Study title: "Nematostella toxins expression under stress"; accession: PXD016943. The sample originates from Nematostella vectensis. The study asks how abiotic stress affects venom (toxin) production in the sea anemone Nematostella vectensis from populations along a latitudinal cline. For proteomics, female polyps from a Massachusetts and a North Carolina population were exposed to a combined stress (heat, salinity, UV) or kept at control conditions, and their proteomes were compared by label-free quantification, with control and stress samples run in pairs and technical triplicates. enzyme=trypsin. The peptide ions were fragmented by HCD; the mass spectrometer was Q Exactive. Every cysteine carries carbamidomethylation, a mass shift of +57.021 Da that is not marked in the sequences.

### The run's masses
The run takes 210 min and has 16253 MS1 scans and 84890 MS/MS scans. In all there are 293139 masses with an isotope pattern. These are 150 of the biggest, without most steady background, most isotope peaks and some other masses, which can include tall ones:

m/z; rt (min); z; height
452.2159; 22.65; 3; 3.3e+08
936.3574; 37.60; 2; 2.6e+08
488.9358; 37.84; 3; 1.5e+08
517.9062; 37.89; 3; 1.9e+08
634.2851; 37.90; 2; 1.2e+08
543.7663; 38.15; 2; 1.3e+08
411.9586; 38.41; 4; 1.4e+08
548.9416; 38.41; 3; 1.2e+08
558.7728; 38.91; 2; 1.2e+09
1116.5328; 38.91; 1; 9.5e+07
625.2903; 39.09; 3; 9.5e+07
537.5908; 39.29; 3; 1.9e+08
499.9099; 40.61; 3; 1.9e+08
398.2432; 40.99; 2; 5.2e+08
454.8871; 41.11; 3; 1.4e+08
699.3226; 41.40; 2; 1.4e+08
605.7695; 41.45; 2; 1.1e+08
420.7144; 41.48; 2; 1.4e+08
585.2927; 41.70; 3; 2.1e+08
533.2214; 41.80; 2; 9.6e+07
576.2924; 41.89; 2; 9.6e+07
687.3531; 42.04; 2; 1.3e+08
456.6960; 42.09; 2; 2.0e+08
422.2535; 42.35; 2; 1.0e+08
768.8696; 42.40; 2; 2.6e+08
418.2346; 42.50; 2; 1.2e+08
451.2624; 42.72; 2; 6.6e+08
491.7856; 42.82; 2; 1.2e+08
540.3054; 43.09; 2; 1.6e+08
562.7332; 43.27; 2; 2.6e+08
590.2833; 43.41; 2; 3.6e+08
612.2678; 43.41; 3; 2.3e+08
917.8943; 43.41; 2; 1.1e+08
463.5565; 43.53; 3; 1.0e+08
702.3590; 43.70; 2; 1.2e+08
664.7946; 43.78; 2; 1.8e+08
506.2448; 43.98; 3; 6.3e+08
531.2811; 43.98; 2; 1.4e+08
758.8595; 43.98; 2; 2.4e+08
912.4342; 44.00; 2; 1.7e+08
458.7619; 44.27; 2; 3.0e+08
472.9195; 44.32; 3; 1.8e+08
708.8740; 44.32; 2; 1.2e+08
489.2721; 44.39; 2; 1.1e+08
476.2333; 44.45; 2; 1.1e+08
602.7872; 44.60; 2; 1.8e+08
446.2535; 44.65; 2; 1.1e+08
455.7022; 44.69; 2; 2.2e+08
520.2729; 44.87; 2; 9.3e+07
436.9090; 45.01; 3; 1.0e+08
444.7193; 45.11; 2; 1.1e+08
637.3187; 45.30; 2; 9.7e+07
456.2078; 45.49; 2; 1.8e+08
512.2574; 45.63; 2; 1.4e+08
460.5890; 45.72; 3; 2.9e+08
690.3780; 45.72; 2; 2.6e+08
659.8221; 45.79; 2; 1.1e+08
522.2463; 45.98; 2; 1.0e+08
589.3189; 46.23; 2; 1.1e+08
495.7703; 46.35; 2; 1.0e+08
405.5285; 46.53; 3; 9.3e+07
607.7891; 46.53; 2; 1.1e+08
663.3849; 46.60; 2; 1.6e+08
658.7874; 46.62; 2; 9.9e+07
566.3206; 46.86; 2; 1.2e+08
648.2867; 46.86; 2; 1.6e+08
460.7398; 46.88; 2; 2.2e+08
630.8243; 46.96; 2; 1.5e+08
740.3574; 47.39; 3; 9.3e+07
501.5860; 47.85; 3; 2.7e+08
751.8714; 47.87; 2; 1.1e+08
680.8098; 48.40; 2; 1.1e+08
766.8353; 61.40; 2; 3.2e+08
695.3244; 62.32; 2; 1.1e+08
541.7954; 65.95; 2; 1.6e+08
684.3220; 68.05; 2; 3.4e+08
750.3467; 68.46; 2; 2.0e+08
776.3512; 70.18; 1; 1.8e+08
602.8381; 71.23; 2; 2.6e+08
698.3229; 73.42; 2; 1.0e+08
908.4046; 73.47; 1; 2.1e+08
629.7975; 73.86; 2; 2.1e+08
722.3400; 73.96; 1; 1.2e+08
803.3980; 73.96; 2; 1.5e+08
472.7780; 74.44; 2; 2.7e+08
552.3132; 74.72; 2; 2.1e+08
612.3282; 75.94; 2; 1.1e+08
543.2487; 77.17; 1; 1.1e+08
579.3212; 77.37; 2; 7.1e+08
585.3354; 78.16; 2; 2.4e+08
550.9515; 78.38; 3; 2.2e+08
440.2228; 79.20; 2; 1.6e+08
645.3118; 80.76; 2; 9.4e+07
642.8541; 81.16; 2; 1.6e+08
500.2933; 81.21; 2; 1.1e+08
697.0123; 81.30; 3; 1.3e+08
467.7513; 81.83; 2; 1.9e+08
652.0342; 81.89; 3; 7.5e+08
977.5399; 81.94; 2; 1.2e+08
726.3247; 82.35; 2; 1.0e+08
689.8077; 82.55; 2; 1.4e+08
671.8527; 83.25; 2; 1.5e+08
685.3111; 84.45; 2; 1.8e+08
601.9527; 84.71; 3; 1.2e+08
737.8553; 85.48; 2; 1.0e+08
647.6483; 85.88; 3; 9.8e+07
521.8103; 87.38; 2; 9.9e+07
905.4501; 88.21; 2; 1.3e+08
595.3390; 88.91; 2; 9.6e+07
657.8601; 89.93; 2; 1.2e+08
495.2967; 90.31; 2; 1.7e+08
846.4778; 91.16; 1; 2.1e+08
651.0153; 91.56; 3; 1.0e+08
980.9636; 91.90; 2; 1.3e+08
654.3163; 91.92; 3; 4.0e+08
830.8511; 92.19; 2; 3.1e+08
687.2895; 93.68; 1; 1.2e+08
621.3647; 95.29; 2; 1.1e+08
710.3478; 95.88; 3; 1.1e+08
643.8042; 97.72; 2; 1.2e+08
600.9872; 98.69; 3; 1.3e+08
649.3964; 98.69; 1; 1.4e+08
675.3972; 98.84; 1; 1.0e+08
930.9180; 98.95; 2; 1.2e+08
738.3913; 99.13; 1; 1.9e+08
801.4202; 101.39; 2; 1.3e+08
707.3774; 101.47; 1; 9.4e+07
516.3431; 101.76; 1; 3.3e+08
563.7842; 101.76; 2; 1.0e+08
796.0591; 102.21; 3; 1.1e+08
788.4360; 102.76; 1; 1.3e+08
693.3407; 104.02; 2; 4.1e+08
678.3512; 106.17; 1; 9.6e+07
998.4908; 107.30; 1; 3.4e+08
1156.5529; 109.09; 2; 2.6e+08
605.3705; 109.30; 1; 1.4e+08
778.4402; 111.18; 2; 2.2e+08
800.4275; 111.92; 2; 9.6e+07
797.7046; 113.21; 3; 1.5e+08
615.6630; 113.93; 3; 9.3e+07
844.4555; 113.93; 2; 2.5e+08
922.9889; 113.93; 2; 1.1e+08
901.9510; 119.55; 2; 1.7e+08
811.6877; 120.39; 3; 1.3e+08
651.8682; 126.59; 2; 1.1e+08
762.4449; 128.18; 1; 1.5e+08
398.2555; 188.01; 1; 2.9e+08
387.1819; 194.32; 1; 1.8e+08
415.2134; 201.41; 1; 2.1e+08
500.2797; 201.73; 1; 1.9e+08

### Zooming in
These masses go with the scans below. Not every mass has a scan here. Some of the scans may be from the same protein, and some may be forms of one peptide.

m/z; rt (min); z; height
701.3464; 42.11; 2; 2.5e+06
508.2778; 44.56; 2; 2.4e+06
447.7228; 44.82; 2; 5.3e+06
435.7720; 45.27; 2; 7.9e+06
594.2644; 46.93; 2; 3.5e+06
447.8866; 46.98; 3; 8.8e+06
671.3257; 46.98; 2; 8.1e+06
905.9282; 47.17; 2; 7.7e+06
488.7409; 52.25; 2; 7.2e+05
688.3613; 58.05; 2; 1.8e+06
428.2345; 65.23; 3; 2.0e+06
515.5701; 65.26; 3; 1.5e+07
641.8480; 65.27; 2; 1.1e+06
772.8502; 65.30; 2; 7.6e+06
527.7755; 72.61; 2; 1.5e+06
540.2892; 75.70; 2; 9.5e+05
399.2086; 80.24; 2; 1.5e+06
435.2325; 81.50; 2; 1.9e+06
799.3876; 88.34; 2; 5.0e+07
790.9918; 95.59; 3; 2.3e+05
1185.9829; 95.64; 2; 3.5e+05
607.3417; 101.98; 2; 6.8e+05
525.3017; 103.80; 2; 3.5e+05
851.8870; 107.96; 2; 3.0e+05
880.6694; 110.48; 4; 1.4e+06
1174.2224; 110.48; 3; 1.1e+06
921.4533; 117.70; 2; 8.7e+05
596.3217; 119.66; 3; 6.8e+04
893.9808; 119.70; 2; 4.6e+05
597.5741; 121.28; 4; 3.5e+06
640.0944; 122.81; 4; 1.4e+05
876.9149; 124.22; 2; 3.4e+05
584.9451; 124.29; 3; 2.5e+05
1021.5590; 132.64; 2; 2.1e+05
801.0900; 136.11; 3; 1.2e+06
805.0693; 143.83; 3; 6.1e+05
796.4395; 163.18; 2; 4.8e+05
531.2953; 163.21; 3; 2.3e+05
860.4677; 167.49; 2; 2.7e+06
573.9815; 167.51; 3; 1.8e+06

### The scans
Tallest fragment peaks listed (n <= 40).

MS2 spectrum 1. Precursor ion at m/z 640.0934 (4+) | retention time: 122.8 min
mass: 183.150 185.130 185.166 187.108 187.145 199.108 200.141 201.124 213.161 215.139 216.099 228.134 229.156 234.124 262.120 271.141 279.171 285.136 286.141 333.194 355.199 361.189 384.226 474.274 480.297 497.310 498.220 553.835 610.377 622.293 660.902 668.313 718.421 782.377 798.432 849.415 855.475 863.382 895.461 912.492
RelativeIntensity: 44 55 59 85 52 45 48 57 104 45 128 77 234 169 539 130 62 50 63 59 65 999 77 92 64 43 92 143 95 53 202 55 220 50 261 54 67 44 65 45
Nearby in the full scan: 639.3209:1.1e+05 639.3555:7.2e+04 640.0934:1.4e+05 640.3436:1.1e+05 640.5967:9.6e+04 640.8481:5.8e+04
Ion assignments: 216.099 (b2); 480.297 (y8 2+); 553.835 (y9 2+); 610.377 (y10 2+); 660.902 (y11 2+); 718.421 (y12 2+); 798.432 (y13 2+); 849.415 (b8)
Potential peptides:
* TNFTGTLNICDTLFPLLRPHAR (prob. 0.90)
From: carbonyl reductase (NADPH) (NEMVEDRAFT_v1g238099, A7RGK5)

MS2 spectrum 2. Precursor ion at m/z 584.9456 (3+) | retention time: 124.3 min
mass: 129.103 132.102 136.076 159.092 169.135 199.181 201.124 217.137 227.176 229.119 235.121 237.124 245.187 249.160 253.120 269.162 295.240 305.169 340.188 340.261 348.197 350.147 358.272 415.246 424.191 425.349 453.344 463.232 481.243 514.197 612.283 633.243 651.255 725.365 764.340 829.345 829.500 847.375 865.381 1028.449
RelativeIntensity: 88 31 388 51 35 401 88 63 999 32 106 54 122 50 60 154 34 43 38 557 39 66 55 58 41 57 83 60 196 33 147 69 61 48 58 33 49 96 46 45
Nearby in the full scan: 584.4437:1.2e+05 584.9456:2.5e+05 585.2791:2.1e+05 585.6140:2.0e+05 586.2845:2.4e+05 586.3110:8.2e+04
Ion assignments: 132.102 (y1); 136.076 (Imm-Y); 159.092 (Imm-W); 235.121 (b2); 269.162 (y2); 350.147 (internal PDH); 424.191 (b7-H2O 2+); 463.232 (y4-H2O); 481.243 (y4); 514.197 (internal PWDD); 612.283 (y5); 633.243 (b5-H2O); 651.255 (b5); 725.365 (y6); 764.340 (b6); 847.375 (b7-H2O); 865.381 (b7); 1028.449 (b8)
Potential peptides:
* HPWDDITYIMPDHL (prob. 0.99)
From: ATP-citrate synthase (NEMVEDRAFT_v1g211386, A7SFA3)

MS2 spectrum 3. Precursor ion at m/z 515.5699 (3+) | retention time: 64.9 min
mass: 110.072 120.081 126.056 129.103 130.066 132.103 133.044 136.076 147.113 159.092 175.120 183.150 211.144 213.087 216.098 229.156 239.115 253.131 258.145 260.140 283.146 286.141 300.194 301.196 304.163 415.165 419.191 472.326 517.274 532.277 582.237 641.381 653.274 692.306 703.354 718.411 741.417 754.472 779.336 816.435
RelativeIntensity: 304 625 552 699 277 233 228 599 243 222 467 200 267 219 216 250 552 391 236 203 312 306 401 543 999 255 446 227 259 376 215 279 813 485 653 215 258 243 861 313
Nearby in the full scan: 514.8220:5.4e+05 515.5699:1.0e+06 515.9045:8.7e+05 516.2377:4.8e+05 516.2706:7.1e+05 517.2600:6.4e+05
Ion assignments: 120.081 (Imm-F); 133.044 (Imm-C(cam)); 175.120 (y1); 304.163 (y2); 419.191 (y3); 692.306 (y5); 779.336 (y6)
Potential peptides:
* KPSSFMSSICDER with an M+1 precursor (prob. 0.85)
From: ATP-citrate synthase (NEMVEDRAFT_v1g211386, A7SFA3)

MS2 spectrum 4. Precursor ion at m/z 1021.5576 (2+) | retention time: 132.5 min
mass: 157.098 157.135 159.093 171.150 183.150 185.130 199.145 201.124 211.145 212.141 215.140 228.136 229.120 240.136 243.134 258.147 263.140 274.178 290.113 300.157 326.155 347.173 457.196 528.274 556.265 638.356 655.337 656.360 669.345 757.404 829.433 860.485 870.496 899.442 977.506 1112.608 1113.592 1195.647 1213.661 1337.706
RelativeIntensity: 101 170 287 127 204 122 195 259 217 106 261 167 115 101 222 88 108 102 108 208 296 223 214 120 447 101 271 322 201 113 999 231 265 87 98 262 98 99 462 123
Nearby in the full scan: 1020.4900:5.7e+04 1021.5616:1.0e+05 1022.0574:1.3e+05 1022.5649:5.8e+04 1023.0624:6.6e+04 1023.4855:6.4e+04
Ion assignments: 157.098 (y2-H2O); 240.136 (b2-H2O); 258.147 (b2); 274.178 (y3); 300.157 (internal VEA); 326.155 (internal PPM); 457.196 (internal PPMM); 556.265 (internal PPMMV); 638.356 (b6-H2O); 656.360 (b6); 757.404 (b7); 829.433 (y8); 870.496 (b8); 1112.608 (b10); 1195.647 (b11-H2O); 1213.661 (b11)
Potential peptides:
* EKVEAVTIIETPPMMVVGV (prob. 0.90)
From: 60S ribosomal protein L3 (NEMVEDRAFT_v1g237519, A7SU78)

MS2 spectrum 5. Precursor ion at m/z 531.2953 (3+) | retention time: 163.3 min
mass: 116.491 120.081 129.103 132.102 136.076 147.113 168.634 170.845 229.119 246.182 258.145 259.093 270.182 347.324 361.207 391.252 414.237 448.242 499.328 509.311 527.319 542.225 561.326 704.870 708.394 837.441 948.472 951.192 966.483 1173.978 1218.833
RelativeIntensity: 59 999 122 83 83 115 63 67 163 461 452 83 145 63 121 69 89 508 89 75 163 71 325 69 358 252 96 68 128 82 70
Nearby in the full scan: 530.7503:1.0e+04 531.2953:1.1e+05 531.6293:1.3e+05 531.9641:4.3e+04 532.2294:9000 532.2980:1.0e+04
Ion assignments: 120.081 (Imm-F); 129.103 (y1-H2O); 147.113 (y1); 229.119 (internal VE); 246.182 (y2); 258.145 (b3); 259.093 (internal EE); 270.182 (internal GLV); 361.207 (y3); 414.237 (b5); 448.242 (y4); 499.328 (a6); 509.311 (b6-H2O); 527.319 (b6); 561.326 (y5); 708.394 (y6); 837.441 (y7); 948.472 (y8-H2O); 966.483 (y8)
Potential peptides:
* SGLVGLVEEFISDVK (prob. 0.99)
From: carbonyl reductase (NADPH) (NEMVEDRAFT_v1g238099, A7RGK5)

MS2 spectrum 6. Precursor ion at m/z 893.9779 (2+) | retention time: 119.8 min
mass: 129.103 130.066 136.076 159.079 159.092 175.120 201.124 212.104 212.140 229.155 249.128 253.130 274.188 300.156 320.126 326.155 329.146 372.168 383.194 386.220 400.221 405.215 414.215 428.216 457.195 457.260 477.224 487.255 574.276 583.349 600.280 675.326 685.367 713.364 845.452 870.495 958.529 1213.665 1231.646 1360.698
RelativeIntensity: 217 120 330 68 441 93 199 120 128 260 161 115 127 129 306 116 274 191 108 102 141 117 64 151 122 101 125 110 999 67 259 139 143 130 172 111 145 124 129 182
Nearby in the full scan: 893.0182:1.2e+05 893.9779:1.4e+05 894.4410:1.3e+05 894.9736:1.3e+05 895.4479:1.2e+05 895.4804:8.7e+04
Relative to scan 4, the neutral mass is about 255.16 Da lighter. Recurring here: that scan's b8 and b11. Shifted by that mass: that scan's y8 to 574.276 (y5 here).
Ion assignments: 249.128 (y2); 300.156 (internal VEA); 326.155 (internal PPM); 457.195 (internal PPMM); 477.224 (y4); 574.276 (y5); 675.326 (y6); 870.495 (b8); 1213.665 (b11)
Potential peptides:
* EKVEAVTIIETPPMMV (prob. 0.85)
From: 60S ribosomal protein L3 (NEMVEDRAFT_v1g237519, A7SU78)

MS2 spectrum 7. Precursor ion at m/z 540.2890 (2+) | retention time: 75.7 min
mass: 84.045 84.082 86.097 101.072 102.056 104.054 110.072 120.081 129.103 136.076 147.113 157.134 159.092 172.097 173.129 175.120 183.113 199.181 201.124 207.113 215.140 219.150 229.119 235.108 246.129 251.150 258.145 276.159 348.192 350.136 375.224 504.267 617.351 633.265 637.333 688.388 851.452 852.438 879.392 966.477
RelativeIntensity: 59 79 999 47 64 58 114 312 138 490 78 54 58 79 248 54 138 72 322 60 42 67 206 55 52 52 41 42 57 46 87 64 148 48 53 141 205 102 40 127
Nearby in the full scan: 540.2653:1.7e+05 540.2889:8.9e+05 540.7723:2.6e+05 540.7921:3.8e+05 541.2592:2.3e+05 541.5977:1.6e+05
Ion assignments: 84.045 (Imm-E-H2O); 84.082 (Imm-K-NH3); 86.097 (Imm-L/I); 102.056 (Imm-E); 129.103 (y1-H2O); 136.076 (Imm-Y); 147.113 (y1); 201.124 (a2); 207.113 (internal YA-CO); 229.119 (b2); 235.108 (internal YA); 258.145 (y2-H2O); 276.159 (y2); 348.192 (internal YAL); 350.136 (internal DYA); 375.224 (y3); 504.267 (y4); 617.351 (y5); 688.388 (y6); 851.452 (y7); 966.477 (y8)
Potential peptides:
* LDYALEVEK (prob. 0.99)
From: ATP-citrate synthase (NEMVEDRAFT_v1g211386, A7SFA3)

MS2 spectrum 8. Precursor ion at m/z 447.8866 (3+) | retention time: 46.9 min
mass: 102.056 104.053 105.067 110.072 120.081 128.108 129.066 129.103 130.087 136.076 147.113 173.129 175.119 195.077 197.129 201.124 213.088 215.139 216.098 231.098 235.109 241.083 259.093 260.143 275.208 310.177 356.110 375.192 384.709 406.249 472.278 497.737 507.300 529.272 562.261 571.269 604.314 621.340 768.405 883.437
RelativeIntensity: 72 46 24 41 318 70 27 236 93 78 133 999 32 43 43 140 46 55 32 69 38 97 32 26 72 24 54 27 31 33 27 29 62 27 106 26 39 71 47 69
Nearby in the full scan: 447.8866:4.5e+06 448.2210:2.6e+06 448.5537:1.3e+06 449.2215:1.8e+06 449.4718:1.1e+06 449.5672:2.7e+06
Ion assignments: 102.056 (Imm-E); 104.053 (Imm-M); 120.081 (Imm-F); 129.103 (y1-H2O); 130.087 (y1-NH3); 147.113 (y1); 173.129 (a2); 201.124 (b2); 216.098 (internal NT); 231.098 (internal EE-CO); 241.083 (internal EE-H2O); 259.093 (internal EE); 260.143 (internal MK); 275.208 (y2); 384.709 (y6 2+); 406.249 (y3); 497.737 (y8-H2O 2+); 507.300 (y4); 562.261 (y9-H2O 2+); 571.269 (y9 2+); 604.314 (y5-NH3); 621.340 (y5); 768.405 (y6); 883.437 (y7)
Potential peptides:
* SIEEDFNTMKK (prob. 0.99)
From: 60S ribosomal protein L3 (NEMVEDRAFT_v1g237519, A7SU78)

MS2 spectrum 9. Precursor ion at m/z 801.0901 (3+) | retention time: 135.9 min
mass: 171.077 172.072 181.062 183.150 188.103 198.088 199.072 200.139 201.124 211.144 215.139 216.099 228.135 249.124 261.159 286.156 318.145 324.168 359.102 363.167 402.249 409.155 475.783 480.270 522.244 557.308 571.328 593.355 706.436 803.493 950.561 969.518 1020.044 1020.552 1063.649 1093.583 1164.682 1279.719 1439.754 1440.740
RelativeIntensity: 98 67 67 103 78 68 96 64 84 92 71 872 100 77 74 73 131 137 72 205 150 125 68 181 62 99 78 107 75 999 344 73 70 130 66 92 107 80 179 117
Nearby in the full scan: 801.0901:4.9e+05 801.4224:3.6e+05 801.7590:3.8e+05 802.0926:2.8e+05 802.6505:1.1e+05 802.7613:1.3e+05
Compared with scan 1, this peptide measures about 156.10 Da lighter. The peaks in common include scan 1's b2. Moved by the same mass, divided by the ion's charge: scan 1's y8 2+ to 402.249 (y7 2+ here), y9 2+ to 475.783 (y8 2+ here).
Ion assignments: 183.150 (internal PL-CO); 188.103 (a2); 198.088 (b2-H2O); 199.072 (b2-NH3); 200.139 (internal LN-CO); 211.144 (internal PL); 215.139 (internal TL); 216.099 (b2); 228.135 (internal LN); 249.124 (internal FT); 261.159 (internal LF); 324.168 (y3); 363.167 (b3); 402.249 (y7 2+); 475.783 (y8 2+); 480.270 (y4); 593.355 (y5); 706.436 (y6); 803.493 (y7); 950.561 (y8); 969.518 (y17 2+); 1020.044 (y18 2+); 1020.552 (y18 2+ isotope); 1063.649 (y9); 1093.583 (y19 2+); 1164.682 (y10); 1279.719 (y11); 1439.754 (y12)
Potential peptides:
* TNFTGTLNICDTLFPLLRPHA (prob. 0.99)
From: carbonyl reductase (NADPH) (NEMVEDRAFT_v1g238099, A7RGK5)

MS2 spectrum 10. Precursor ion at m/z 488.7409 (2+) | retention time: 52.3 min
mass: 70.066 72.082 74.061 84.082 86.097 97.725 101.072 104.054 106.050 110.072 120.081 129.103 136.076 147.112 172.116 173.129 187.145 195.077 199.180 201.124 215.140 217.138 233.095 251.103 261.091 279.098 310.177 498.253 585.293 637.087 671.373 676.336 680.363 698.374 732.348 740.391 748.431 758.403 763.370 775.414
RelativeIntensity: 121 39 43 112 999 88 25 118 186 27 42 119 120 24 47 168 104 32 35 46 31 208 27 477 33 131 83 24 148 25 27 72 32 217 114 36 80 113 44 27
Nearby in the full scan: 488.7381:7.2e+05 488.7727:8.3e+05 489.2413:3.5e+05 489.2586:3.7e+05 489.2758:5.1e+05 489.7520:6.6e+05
Ion assignments: 74.061 (Imm-T); 84.082 (Imm-K-NH3); 86.097 (Imm-L/I); 129.103 (y1-H2O); 136.076 (Imm-Y); 147.112 (y1); 173.129 (internal LS-CO); 201.124 (internal LS); 251.103 (a2); 261.091 (b2-H2O); 279.098 (b2); 310.177 (y2); 498.253 (y4); 585.293 (y5); 680.363 (y6-H2O); 698.374 (y6)
Potential peptides:
* DYLSSTYK (prob. 0.85)
From: carbonyl reductase (NADPH) (NEMVEDRAFT_v1g238099, A7RGK5)

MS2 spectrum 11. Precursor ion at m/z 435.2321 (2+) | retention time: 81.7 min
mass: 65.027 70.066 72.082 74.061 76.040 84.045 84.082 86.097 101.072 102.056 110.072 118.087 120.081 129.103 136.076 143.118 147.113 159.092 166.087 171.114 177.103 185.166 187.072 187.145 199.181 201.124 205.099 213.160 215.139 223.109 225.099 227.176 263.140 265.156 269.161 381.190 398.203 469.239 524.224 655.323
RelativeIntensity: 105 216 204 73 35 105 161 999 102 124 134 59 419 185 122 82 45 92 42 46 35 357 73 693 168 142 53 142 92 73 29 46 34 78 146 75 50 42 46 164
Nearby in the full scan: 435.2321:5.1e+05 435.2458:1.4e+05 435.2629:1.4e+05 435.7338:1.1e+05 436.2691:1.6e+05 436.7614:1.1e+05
Ion assignments: 74.061 (a1); 84.045 (Imm-E-H2O); 86.097 (Imm-L/I); 102.056 (Imm-E); 110.072 (Imm-H); 159.092 (Imm-W); 187.145 (a2); 215.139 (b2); 269.161 (y2); 398.203 (y3); 469.239 (y4); 524.224 (internal WAEH); 655.323 (y5)
Potential peptides:
* TIWAEHL (prob. 0.70)
From: 60S ribosomal protein L3 (NEMVEDRAFT_v1g237519, A7SU78), if the peptide is right

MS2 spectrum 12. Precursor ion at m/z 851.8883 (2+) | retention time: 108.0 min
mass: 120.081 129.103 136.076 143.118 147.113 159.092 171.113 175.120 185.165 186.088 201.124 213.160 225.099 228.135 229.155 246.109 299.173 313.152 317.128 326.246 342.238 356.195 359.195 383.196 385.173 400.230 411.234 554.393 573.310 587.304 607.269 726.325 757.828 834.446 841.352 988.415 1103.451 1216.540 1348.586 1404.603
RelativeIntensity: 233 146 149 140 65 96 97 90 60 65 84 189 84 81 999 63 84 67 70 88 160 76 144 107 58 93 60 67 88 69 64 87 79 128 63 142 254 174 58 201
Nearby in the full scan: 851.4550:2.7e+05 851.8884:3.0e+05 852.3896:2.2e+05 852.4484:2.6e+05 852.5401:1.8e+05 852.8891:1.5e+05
Ion assignments: 120.081 (Imm-F); 136.076 (Imm-Y); 143.118 (a2); 171.113 (b2); 175.120 (y1); 299.173 (b3); 317.128 (internal QGM); 356.195 (b4); 726.325 (y5); 757.828 (y12-H2O 2+); 841.352 (y6); 988.415 (y7); 1103.451 (y8); 1216.540 (y9); 1404.603 (y11)
Potential peptides:
* AVQGMLDFDYVCER (prob. 0.99)
From: ATP-citrate synthase (NEMVEDRAFT_v1g211386, A7SFA3)

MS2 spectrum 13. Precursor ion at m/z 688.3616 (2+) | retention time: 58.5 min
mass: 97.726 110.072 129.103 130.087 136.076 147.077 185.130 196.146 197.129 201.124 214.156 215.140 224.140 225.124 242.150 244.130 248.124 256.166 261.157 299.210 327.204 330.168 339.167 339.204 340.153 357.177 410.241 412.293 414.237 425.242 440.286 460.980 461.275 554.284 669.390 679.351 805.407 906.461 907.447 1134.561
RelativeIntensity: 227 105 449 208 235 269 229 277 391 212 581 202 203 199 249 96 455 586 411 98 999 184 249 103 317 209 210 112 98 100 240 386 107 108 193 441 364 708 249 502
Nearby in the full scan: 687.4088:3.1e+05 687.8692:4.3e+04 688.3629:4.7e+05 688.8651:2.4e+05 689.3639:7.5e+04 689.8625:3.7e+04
Ion assignments: 129.103 (y1-H2O); 130.087 (y1-NH3); 197.129 (internal IT-H2O); 201.124 (internal SI); 214.156 (a2); 215.140 (internal IT); 224.140 (b2-H2O); 225.124 (b2-NH3); 242.150 (b2); 244.130 (y2-NH3); 261.157 (y2); 330.168 (internal DIT); 339.167 (b3-H2O); 340.153 (b3-NH3); 357.177 (b3); 461.275 (y4); 554.284 (b5-NH3); 679.351 (parent-H2O 2+); 805.407 (y7); 906.461 (y8); 1134.561 (y10)
Potential peptides:
* QLDITSQESINK (prob. 0.99)
From: carbonyl reductase (NADPH) (NEMVEDRAFT_v1g238099, A7RGK5)

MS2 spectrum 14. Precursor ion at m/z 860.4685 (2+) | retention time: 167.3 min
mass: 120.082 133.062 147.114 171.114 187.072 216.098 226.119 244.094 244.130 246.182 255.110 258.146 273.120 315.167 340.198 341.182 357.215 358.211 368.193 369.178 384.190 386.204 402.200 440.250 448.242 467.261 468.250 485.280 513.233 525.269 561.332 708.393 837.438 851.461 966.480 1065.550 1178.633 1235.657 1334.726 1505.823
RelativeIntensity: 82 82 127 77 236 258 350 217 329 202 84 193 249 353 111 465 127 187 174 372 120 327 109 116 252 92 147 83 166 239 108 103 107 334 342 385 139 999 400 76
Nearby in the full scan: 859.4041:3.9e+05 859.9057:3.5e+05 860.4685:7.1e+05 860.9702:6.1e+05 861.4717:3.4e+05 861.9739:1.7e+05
Relative to scan 5, the neutral mass is about 128.06 Da heavier. Shared peaks include scan 5's y1, y2, y4, y6, y7 and y8. Moved by the same mass: that scan's b3 to 386.204 (b4 here).
Ion assignments: 120.082 (Imm-F); 147.114 (y1); 171.114 (internal GL); 216.098 (b2); 246.182 (y2); 255.110 (b3-H2O); 258.146 (internal SGL); 273.120 (b3); 357.215 (internal SGLV); 358.211 (a4); 368.193 (b4-H2O); 369.178 (b4-NH3); 386.204 (b4); 448.242 (y4); 467.261 (b5-H2O); 468.250 (b5-NH3); 525.269 (b6-NH3); 708.393 (y6); 837.438 (y7); 851.461 (parent-H2O 2+); 966.480 (y8); 1065.550 (y9); 1178.633 (y10); 1235.657 (y11); 1334.726 (y12)
Potential peptides:
* QSGLVGLVEEFISDVK (prob. 0.99)
From: carbonyl reductase (NADPH) (NEMVEDRAFT_v1g238099, A7RGK5)

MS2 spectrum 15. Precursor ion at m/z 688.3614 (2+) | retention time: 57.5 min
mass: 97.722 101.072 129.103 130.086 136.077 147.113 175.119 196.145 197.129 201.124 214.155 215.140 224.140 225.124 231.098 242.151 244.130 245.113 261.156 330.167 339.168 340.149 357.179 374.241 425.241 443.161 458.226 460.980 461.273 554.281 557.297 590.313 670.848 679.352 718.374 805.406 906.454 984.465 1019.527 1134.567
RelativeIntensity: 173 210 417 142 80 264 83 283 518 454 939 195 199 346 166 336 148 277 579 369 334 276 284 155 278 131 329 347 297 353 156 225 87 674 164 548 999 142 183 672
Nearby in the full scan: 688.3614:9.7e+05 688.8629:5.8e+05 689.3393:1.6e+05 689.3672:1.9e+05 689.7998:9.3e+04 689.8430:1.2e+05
The same precursor as scan 13. Recurring here: that scan's b2, b3, y2, y4, y7, y8 and y10.
Ion assignments: 101.072 (a1); 129.103 (y1-H2O); 130.086 (y1-NH3); 147.113 (y1); 197.129 (internal IT-H2O); 201.124 (internal SI); 214.155 (a2); 215.140 (internal IT); 224.140 (b2-H2O); 225.124 (b2-NH3); 242.151 (b2); 244.130 (y2-NH3); 261.156 (y2); 330.167 (internal DIT); 339.168 (b3-H2O); 340.149 (b3-NH3); 357.179 (b3); 374.241 (y3); 458.226 (internal QESI); 461.273 (y4); 554.281 (b5-NH3); 590.313 (y5); 679.352 (parent-H2O 2+); 718.374 (y6); 805.406 (y7); 906.454 (y8); 984.465 (b9-H2O); 1134.567 (y10)
Potential peptides:
* QLDITSQESINK (prob. 0.99)
From: carbonyl reductase (NADPH) (NEMVEDRAFT_v1g238099, A7RGK5)

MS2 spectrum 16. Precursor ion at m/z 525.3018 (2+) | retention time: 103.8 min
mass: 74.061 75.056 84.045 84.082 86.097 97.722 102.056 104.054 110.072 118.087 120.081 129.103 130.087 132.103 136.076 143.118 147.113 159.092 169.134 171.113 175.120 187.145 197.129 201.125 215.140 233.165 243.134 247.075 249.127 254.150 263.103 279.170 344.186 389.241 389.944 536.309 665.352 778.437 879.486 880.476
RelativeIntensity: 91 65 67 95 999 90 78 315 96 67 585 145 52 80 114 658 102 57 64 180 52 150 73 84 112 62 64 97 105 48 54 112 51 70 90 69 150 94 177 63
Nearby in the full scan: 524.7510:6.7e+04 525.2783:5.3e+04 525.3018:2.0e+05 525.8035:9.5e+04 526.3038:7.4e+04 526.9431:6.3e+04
Ion assignments: 74.061 (Imm-T); 84.045 (Imm-E-H2O); 84.082 (Imm-K-NH3); 86.097 (Imm-L/I); 102.056 (Imm-E); 120.081 (Imm-F); 129.103 (y1-H2O); 130.087 (y1-NH3); 143.118 (a2); 147.113 (y1); 171.113 (b2); 187.145 (internal IT-CO); 197.129 (internal IT-H2O); 215.140 (internal IT); 243.134 (internal LE); 254.150 (b3-H2O); 389.241 (y3); 536.309 (y4); 665.352 (y5); 778.437 (y6); 879.486 (y7)
Potential peptides:
* GITLEFLEK (prob. 0.99)
From: glutamate carboxypeptidase II (NEMVEDRAFT_v1g89768, A7RQC2)

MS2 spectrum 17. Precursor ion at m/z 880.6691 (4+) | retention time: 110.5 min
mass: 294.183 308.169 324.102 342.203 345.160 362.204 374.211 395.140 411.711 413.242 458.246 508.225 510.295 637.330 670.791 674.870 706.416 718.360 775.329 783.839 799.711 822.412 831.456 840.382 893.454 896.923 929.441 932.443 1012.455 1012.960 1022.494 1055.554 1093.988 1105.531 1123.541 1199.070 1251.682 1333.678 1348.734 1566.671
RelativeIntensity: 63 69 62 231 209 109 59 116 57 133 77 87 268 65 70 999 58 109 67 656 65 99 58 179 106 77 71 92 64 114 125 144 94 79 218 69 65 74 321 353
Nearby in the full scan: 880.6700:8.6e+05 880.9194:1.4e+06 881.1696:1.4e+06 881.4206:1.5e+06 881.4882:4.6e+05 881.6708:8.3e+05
Ion assignments: 308.169 (b3); 324.102 (internal YC); 345.160 (internal CAL); 362.204 (y3); 374.211 (internal PIY); 395.140 (internal YCA); 411.711 (b8 2+); 458.246 (internal CALL); 508.225 (internal IYCA); 637.330 (b6); 670.791 (y12 2+); 718.360 (internal PIYCAL); 775.329 (y14-NH3 2+); 783.839 (y14 2+); 799.711 (y21 3+); 822.412 (b8); 840.382 (y15 2+); 893.454 (b9); 896.923 (y16 2+); 929.441 (y8); 932.443 (y17 2+); 1012.455 (y18 2+); 1012.960 (y18 2+ isotope); 1022.494 (b10); 1093.988 (y19 2+); 1105.531 (b11-H2O); 1123.541 (b11); 1199.070 (b22 2+); 1333.678 (b13); 1566.671 (y14)
Potential peptides:
* GHLTIDQGAETPIYCALLPEGCGHSGEFFSQK (prob. 0.99)
From: carbonyl reductase (NADPH) (NEMVEDRAFT_v1g238099, A7RGK5)

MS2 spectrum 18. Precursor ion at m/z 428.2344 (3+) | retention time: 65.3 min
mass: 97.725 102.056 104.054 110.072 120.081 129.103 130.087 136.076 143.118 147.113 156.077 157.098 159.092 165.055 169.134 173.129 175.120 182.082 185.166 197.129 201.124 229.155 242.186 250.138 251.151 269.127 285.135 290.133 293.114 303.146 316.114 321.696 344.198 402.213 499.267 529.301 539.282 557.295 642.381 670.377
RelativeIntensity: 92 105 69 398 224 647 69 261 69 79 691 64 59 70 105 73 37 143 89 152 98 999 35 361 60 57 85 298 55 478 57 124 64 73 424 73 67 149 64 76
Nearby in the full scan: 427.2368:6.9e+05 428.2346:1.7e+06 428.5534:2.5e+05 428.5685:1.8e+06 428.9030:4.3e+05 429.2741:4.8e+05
Ion assignments: 102.056 (Imm-E); 110.072 (Imm-H); 120.081 (Imm-F); 156.077 (y1); 169.134 (internal PV-CO); 197.129 (internal PV); 242.186 (b2); 250.138 (y4 2+); 285.135 (y2-H2O); 303.146 (y2); 316.114 (internal EEG); 344.198 (internal PVF); 402.213 (y3); 499.267 (y4); 529.301 (a5); 539.282 (b5-H2O); 557.295 (b5); 642.381 (a6); 670.377 (b6)
Potential peptides:
* LKEEGLNPVFH (prob. 0.98)
From: carbonyl reductase (NADPH) (NEMVEDRAFT_v1g238099, A7RGK5)

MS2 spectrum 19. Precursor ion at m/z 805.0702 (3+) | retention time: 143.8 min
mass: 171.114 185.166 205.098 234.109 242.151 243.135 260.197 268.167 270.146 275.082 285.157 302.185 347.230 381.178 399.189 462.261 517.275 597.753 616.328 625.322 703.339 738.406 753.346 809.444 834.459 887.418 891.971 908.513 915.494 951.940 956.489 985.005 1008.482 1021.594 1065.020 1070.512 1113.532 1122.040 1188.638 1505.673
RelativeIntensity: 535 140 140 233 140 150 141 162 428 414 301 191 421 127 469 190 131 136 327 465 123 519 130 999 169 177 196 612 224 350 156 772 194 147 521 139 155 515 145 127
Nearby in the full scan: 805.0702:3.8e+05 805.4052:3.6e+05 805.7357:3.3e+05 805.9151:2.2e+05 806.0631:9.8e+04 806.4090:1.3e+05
Ion assignments: 171.114 (b2); 260.197 (y2); 275.082 (internal NC); 285.157 (b3); 347.230 (y3); 462.261 (y4); 625.322 (y5); 738.406 (y6); 753.346 (b13 2+); 809.444 (y7); 834.459 (y14 2+); 891.971 (y15 2+); 908.513 (y8); 956.489 (y16 2+); 985.005 (y17 2+); 1021.594 (y9); 1065.020 (y18 2+); 1113.532 (y19-NH3 2+); 1122.040 (y19 2+); 1505.673 (b13)
Potential peptides:
* GINCGEDLDRDFLVALYDSIK (prob. 0.99)
From: Uncharacterized protein (NEMVEDRAFT_v1g115016, A7SEA8)

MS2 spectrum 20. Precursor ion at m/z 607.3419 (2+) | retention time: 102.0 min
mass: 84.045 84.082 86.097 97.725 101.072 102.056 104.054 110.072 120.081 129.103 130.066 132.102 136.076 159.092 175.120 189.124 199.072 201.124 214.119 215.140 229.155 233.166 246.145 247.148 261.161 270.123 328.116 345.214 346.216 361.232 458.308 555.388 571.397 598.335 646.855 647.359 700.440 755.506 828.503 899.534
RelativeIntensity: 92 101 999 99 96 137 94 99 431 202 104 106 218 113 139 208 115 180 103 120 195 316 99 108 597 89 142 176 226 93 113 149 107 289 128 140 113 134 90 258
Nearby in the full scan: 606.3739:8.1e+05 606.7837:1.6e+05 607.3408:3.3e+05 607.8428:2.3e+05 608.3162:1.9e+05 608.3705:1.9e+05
Ion assignments: 84.045 (Imm-E-H2O); 86.097 (Imm-L/I); 101.072 (a1); 102.056 (Imm-E); 159.092 (Imm-W); 175.120 (y1); 458.308 (y4); 571.397 (y5); 598.335 (parent-H2O 2+); 700.440 (y6); 828.503 (y7); 899.534 (y8)
Potential peptides:
* QWAQELGLIR (prob. 0.95)
From: ATP-citrate synthase (NEMVEDRAFT_v1g211386, A7SFA3)

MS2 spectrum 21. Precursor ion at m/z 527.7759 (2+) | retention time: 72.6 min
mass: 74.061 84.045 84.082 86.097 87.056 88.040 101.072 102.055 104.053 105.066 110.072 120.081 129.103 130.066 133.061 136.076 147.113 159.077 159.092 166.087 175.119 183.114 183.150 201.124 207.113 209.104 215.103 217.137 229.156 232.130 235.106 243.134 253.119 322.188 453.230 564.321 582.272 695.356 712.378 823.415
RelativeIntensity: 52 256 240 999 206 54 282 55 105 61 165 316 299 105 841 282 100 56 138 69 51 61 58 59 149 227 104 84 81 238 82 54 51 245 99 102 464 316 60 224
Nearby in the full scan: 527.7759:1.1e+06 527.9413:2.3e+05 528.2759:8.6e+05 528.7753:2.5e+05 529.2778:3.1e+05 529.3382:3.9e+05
Ion assignments: 84.045 (Imm-E-H2O); 86.097 (Imm-L/I); 87.056 (Imm-N); 101.072 (Imm-Q); 102.055 (Imm-E); 104.053 (Imm-M); 110.072 (Imm-H); 133.061 (y1); 209.104 (b2); 215.103 (y2-NH3); 232.130 (y2); 243.134 (internal EI); 322.188 (b3); 453.230 (b4); 582.272 (b5); 695.356 (b6); 823.415 (b7)
Potential peptides:
* AHIMEIQVN (prob. 0.99)
From: 60S ribosomal protein L3 (NEMVEDRAFT_v1g237519, A7SU78)

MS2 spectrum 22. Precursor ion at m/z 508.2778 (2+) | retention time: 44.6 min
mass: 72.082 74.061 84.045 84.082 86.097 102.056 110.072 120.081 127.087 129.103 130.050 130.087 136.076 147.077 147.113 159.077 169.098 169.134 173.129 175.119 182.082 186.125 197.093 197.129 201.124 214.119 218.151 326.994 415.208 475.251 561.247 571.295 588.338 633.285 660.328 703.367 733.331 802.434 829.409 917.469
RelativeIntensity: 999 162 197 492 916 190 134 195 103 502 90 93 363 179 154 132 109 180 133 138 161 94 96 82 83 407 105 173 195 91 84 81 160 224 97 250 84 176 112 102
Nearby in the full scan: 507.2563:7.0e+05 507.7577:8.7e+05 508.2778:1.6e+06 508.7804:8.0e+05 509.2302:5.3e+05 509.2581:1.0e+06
Ion assignments: 72.082 (Imm-V); 84.045 (Imm-E-H2O); 84.082 (Imm-K-NH3); 86.097 (Imm-L/I); 102.056 (Imm-E); 129.103 (y1-H2O); 130.087 (y1-NH3); 147.113 (y1); 186.125 (a2); 197.093 (b2-NH3); 201.124 (y2-NH3); 214.119 (b2); 218.151 (y2); 475.251 (y4); 588.338 (y5); 703.367 (y6); 802.434 (y7)
Potential peptides:
* VNVDIEQAK (prob. 0.99)
From: ATP-citrate synthase (NEMVEDRAFT_v1g211386, A7SFA3)

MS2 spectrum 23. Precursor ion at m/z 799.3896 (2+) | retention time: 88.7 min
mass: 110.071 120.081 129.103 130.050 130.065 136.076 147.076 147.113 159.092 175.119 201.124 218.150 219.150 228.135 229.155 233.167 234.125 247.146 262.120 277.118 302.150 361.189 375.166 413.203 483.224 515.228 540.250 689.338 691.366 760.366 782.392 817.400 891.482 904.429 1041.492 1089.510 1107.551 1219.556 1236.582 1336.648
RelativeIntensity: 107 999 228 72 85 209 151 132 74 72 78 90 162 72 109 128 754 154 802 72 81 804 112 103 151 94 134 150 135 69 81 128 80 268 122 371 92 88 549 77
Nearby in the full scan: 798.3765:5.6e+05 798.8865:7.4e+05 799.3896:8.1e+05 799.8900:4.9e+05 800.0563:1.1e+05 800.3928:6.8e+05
Ion assignments: 120.081 (Imm-F); 129.103 (y1-H2O); 147.113 (y1); 229.155 (y2-NH3); 691.366 (y7); 891.482 (y9); 1107.551 (y11); 1219.556 (y12-NH3); 1236.582 (y12)
Potential peptides:
* VDFEDTSIADASTVK (prob. 0.85)
From: Uncharacterized protein (NEMVEDRAFT_v1g247228, A7ST00)

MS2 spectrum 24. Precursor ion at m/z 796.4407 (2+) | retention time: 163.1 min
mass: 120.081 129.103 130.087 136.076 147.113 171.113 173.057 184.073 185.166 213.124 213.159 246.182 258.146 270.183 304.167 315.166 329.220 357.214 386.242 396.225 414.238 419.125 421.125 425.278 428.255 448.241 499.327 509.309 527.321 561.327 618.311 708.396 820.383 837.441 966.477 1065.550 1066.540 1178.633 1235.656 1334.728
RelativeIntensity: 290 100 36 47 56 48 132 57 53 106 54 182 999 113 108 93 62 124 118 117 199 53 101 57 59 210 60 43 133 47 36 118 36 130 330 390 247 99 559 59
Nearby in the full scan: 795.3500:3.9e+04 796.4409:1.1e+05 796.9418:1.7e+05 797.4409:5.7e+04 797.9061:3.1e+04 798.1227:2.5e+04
Same neutral mass as scan 5, in a different charge state and at about the same time. Shared peaks include scan 5's b6, y1, y2, y4, y5, y6, y7 and y8.
Ion assignments: 120.081 (Imm-F); 129.103 (y1-H2O); 130.087 (y1-NH3); 147.113 (y1); 171.113 (internal GL); 185.166 (internal LV-CO); 213.159 (internal LV); 246.182 (y2); 258.146 (b3); 270.183 (internal GLV); 329.220 (a4); 357.214 (b4); 386.242 (a5); 396.225 (b5-H2O); 414.238 (b5); 448.241 (y4); 499.327 (a6); 509.309 (b6-H2O); 527.321 (b6); 561.327 (y5); 708.396 (y6); 837.441 (y7); 966.477 (y8); 1065.550 (y9); 1178.633 (y10); 1235.656 (y11); 1334.728 (y12)
Potential peptides:
* SGLVGLVEEFISDVK (prob. 0.99)
From: carbonyl reductase (NADPH) (NEMVEDRAFT_v1g238099, A7RGK5)

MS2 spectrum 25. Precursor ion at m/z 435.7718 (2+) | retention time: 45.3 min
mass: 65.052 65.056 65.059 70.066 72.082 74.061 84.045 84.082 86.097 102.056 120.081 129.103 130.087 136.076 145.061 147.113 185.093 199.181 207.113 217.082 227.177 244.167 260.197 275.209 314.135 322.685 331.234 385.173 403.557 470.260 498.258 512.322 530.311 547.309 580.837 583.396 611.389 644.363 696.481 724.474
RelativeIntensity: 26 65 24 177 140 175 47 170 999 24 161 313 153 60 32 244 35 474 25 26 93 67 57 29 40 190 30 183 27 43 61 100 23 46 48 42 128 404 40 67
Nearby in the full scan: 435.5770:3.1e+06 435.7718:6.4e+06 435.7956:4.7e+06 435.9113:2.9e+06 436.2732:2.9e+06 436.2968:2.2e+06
Ion assignments: 70.066 (Imm-P); 84.045 (Imm-E-H2O); 84.082 (Imm-K-NH3); 86.097 (Imm-L/I); 102.056 (Imm-E); 129.103 (y1-H2O); 130.087 (y1-NH3); 147.113 (y1); 185.093 (internal PS); 199.181 (a2); 217.082 (internal SE); 227.177 (b2); 260.197 (y2); 314.135 (internal PSE); 322.685 (y6 2+); 331.234 (y3); 385.173 (internal PSEA); 498.258 (internal PSEAI); 547.309 (y5); 644.363 (y6)
Potential peptides:
* IIPSEAIK (prob. 0.98)
From: carbonyl reductase (NADPH) (NEMVEDRAFT_v1g238099, A7RGK5)

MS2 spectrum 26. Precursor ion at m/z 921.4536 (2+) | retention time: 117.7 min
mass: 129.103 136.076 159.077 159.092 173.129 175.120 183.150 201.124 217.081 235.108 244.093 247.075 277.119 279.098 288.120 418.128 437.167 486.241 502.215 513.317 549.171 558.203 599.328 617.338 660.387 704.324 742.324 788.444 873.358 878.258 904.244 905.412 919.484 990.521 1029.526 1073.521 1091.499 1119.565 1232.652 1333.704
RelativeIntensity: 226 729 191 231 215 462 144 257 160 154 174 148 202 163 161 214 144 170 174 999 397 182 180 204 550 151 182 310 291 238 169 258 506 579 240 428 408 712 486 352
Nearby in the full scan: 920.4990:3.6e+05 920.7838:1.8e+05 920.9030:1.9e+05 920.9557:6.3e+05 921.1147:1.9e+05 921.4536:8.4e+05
Ion assignments: 136.076 (Imm-Y); 159.077 (b2); 175.120 (y1); 235.108 (internal AY); 279.098 (internal YD); 288.120 (internal DAT); 437.167 (b4); 513.317 (y4); 660.387 (y5); 704.324 (b7-H2O); 788.444 (y6); 919.484 (y7); 990.521 (y8); 1119.565 (y9); 1232.652 (y10); 1333.704 (y11)
Potential peptides:
* SAYDATLEAMQFPQIR with an M+1 precursor (prob. 0.99)
From: ATP-citrate synthase (NEMVEDRAFT_v1g211386, A7SFA3)

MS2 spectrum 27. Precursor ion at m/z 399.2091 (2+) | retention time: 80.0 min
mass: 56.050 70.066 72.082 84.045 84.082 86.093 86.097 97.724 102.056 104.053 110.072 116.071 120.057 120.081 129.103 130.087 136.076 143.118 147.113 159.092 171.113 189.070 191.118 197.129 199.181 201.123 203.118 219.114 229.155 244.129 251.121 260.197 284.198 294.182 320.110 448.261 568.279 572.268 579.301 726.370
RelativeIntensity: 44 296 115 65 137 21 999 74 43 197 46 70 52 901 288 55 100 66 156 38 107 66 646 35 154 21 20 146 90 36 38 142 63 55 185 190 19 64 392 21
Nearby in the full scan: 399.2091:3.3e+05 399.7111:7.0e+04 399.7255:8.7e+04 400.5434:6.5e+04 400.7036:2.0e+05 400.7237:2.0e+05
Ion assignments: 84.082 (Imm-K-NH3); 86.097 (Imm-L/I); 104.053 (Imm-M); 120.081 (Imm-F); 129.103 (y1-H2O); 130.087 (y1-NH3); 147.113 (y1); 189.070 (internal MG); 191.118 (a2); 219.114 (b2); 260.197 (y2); 320.110 (internal MGM); 448.261 (y4); 579.301 (y5); 726.370 (y6)
Potential peptides:
* AFMGMLK (prob. 0.99)
From: 60S ribosomal protein L3 (NEMVEDRAFT_v1g237519, A7SU78)

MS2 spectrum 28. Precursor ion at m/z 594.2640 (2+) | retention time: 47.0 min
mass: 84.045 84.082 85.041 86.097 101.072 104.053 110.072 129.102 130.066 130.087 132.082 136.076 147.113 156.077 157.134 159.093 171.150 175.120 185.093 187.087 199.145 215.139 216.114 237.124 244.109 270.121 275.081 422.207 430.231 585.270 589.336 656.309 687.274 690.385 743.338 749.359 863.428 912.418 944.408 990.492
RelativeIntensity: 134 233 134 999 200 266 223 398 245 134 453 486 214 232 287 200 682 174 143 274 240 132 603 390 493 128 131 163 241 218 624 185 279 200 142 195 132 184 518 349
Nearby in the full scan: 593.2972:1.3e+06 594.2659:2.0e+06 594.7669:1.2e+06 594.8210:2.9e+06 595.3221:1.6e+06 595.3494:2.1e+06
Ion assignments: 84.082 (Imm-K-NH3); 104.053 (Imm-M); 129.102 (y1-H2O); 130.087 (y1-NH3); 136.076 (Imm-Y); 147.113 (y1); 159.093 (Imm-W); 216.114 (a2); 244.109 (b2); 422.207 (y4); 585.270 (y5); 656.309 (y6); 743.338 (y7); 944.408 (y9)
Potential peptides:
* GWSNSAYGMSK (prob. 0.99)
From: carbonyl reductase (NADPH) (NEMVEDRAFT_v1g238099, A7RGK5)

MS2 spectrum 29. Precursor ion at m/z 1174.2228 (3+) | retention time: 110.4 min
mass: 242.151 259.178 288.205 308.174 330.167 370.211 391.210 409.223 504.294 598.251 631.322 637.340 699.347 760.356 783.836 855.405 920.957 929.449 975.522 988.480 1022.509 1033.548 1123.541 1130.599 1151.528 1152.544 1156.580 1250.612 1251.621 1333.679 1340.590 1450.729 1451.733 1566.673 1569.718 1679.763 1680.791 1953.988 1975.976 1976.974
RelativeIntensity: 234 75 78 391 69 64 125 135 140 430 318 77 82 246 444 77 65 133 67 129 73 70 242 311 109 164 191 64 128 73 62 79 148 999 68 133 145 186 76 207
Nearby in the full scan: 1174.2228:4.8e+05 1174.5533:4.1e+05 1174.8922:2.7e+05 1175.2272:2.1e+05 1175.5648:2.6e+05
Ion assignments: 308.174 (b3); 330.167 (internal TID); 391.210 (b4-H2O); 409.223 (b4); 504.294 (b5-H2O); 637.340 (b6); 783.836 (y14 2+); 855.405 (b16-H2O 2+); 920.957 (b17 2+); 929.449 (y8); 1022.509 (b10); 1123.541 (b11); 1333.679 (b13); 1340.590 (y12); 1566.673 (y14); 1679.763 (y15); 1953.988 (b18)
Potential peptides:
* GHLTIDQGAETPIYCALLPEGCGHSGEFFSQK with an M+1 precursor (prob. 0.90)
From: carbonyl reductase (NADPH) (NEMVEDRAFT_v1g238099, A7RGK5)

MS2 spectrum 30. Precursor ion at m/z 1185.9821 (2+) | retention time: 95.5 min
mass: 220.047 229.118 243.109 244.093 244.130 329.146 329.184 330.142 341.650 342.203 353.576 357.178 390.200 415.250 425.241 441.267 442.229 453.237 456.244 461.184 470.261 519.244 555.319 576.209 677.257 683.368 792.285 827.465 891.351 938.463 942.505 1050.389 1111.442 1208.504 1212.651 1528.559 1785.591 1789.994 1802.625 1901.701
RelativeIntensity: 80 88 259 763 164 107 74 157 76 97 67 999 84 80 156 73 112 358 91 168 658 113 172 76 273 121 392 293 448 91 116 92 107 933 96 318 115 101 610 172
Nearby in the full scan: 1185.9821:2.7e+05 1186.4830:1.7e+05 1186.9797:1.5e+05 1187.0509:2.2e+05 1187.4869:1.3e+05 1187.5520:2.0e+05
Ion assignments: 229.118 (internal DI); 243.109 (y2); 244.093 (b2); 329.184 (a3); 330.142 (y3); 342.203 (internal DIL); 357.178 (b3); 453.237 (b4-NH3); 461.184 (y4); 470.261 (b4); 576.209 (y5); 677.257 (y6); 683.368 (b6); 792.285 (y7); 891.351 (y8); 1111.442 (y10); 1208.504 (y11); 1528.559 (y13); 1785.591 (y15-NH3); 1802.625 (y15); 1901.701 (y16)
Potential peptides:
* QDILVNCCCPGYVDTDMSSH (prob. 0.99)
From: carbonyl reductase (NADPH) (NEMVEDRAFT_v1g238099, A7RGK5)

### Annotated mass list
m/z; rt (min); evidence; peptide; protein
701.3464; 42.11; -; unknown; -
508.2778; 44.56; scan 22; VNVDIEQAK; ATP-citrate synthase (A7SFA3)
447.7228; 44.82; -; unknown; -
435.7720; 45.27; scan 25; IIPSEAIK; carbonyl reductase (NADPH) (A7RGK5)
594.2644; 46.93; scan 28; GWSNSAYGMSK; carbonyl reductase (NADPH) (A7RGK5)
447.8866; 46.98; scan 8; SIEEDFNTMKK; 60S ribosomal protein L3 (A7SU78)
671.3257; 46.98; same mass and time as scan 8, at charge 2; SIEEDFNTMKK; 60S ribosomal protein L3 (A7SU78)
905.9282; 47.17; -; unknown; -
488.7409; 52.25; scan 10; DYLSSTYK; carbonyl reductase (NADPH) (A7RGK5)
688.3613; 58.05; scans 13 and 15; QLDITSQESINK; carbonyl reductase (NADPH) (A7RGK5)
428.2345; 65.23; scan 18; LKEEGLNPVFH; carbonyl reductase (NADPH) (A7RGK5)
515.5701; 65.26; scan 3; KPSSFMSSICDER with an M+1 precursor; ATP-citrate synthase (A7SFA3)
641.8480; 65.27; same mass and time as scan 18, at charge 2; LKEEGLNPVFH; carbonyl reductase (NADPH) (A7RGK5)
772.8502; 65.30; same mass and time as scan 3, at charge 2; KPSSFMSSICDER with an M+1 precursor; ATP-citrate synthase (A7SFA3)
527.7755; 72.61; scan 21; AHIMEIQVN; 60S ribosomal protein L3 (A7SU78)
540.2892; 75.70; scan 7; LDYALEVEK; ATP-citrate synthase (A7SFA3)
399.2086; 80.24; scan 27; AFMGMLK; 60S ribosomal protein L3 (A7SU78)
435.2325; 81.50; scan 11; TIWAEHL (uncertain); 60S ribosomal protein L3 (A7SU78), if the peptide is right
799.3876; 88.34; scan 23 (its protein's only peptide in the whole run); VDFEDTSIADASTVK; Uncharacterized protein (A7ST00) (rests on one peptide)
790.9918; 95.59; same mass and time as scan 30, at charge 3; QDILVNCCCPGYVDTDMSSH; carbonyl reductase (NADPH) (A7RGK5)
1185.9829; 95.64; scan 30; QDILVNCCCPGYVDTDMSSH; carbonyl reductase (NADPH) (A7RGK5)
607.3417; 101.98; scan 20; QWAQELGLIR; ATP-citrate synthase (A7SFA3)
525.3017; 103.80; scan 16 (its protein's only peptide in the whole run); GITLEFLEK; glutamate carboxypeptidase II (A7RQC2) (rests on one peptide)
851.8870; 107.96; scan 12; AVQGMLDFDYVCER; ATP-citrate synthase (A7SFA3)
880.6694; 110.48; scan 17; GHLTIDQGAETPIYCALLPEGCGHSGEFFSQK; carbonyl reductase (NADPH) (A7RGK5)
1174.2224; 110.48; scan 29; GHLTIDQGAETPIYCALLPEGCGHSGEFFSQK with an M+1 precursor; carbonyl reductase (NADPH) (A7RGK5)
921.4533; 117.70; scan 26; SAYDATLEAMQFPQIR with an M+1 precursor; ATP-citrate synthase (A7SFA3)
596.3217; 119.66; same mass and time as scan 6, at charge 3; EKVEAVTIIETPPMMV; 60S ribosomal protein L3 (A7SU78)
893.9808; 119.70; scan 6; EKVEAVTIIETPPMMV; 60S ribosomal protein L3 (A7SU78)
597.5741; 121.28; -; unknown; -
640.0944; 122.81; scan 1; TNFTGTLNICDTLFPLLRPHAR; carbonyl reductase (NADPH) (A7RGK5)
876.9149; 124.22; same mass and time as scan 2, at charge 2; HPWDDITYIMPDHL; ATP-citrate synthase (A7SFA3)
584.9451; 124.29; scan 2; HPWDDITYIMPDHL; ATP-citrate synthase (A7SFA3)
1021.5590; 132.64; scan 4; EKVEAVTIIETPPMMVVGV; 60S ribosomal protein L3 (A7SU78)
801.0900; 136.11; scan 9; TNFTGTLNICDTLFPLLRPHA; carbonyl reductase (NADPH) (A7RGK5)
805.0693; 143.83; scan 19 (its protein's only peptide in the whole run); GINCGEDLDRDFLVALYDSIK; Uncharacterized protein (A7SEA8) (rests on one peptide)
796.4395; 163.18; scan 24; SGLVGLVEEFISDVK; carbonyl reductase (NADPH) (A7RGK5)
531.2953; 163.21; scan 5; SGLVGLVEEFISDVK; carbonyl reductase (NADPH) (A7RGK5)
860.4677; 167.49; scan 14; QSGLVGLVEEFISDVK; carbonyl reductase (NADPH) (A7RGK5)
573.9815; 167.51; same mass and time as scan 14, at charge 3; QSGLVGLVEEFISDVK; carbonyl reductase (NADPH) (A7RGK5)

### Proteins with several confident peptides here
- Scans 1, 5, 9, 10, 13, 14, 15, 17, 18, 24, 25, 28, 29 and 30: 11 peptides of carbonyl reductase (NADPH) (NEMVEDRAFT_v1g238099, A7RGK5). These scans cover residues 51-73, 76-83, 114-135, 148-155, 165-180, 188-198, 218-237 and 239-270 of its 275 residues.
- Scans 2, 3, 7, 12, 20, 22 and 26: 7 peptides of ATP-citrate synthase (NEMVEDRAFT_v1g211386, A7SFA3). These scans cover residues 72-80, 489-502, 558-573, 807-829, 985-993 and 1067-1080 of its 1089 residues.
- Scans 4, 6, 8, 21 and 27: 5 peptides of 60S ribosomal protein L3 (NEMVEDRAFT_v1g237519, A7SU78). These scans cover residues 71-89, 145-155, 178-186 and 388-394 of its 406 residues. Scan 11 may belong here too.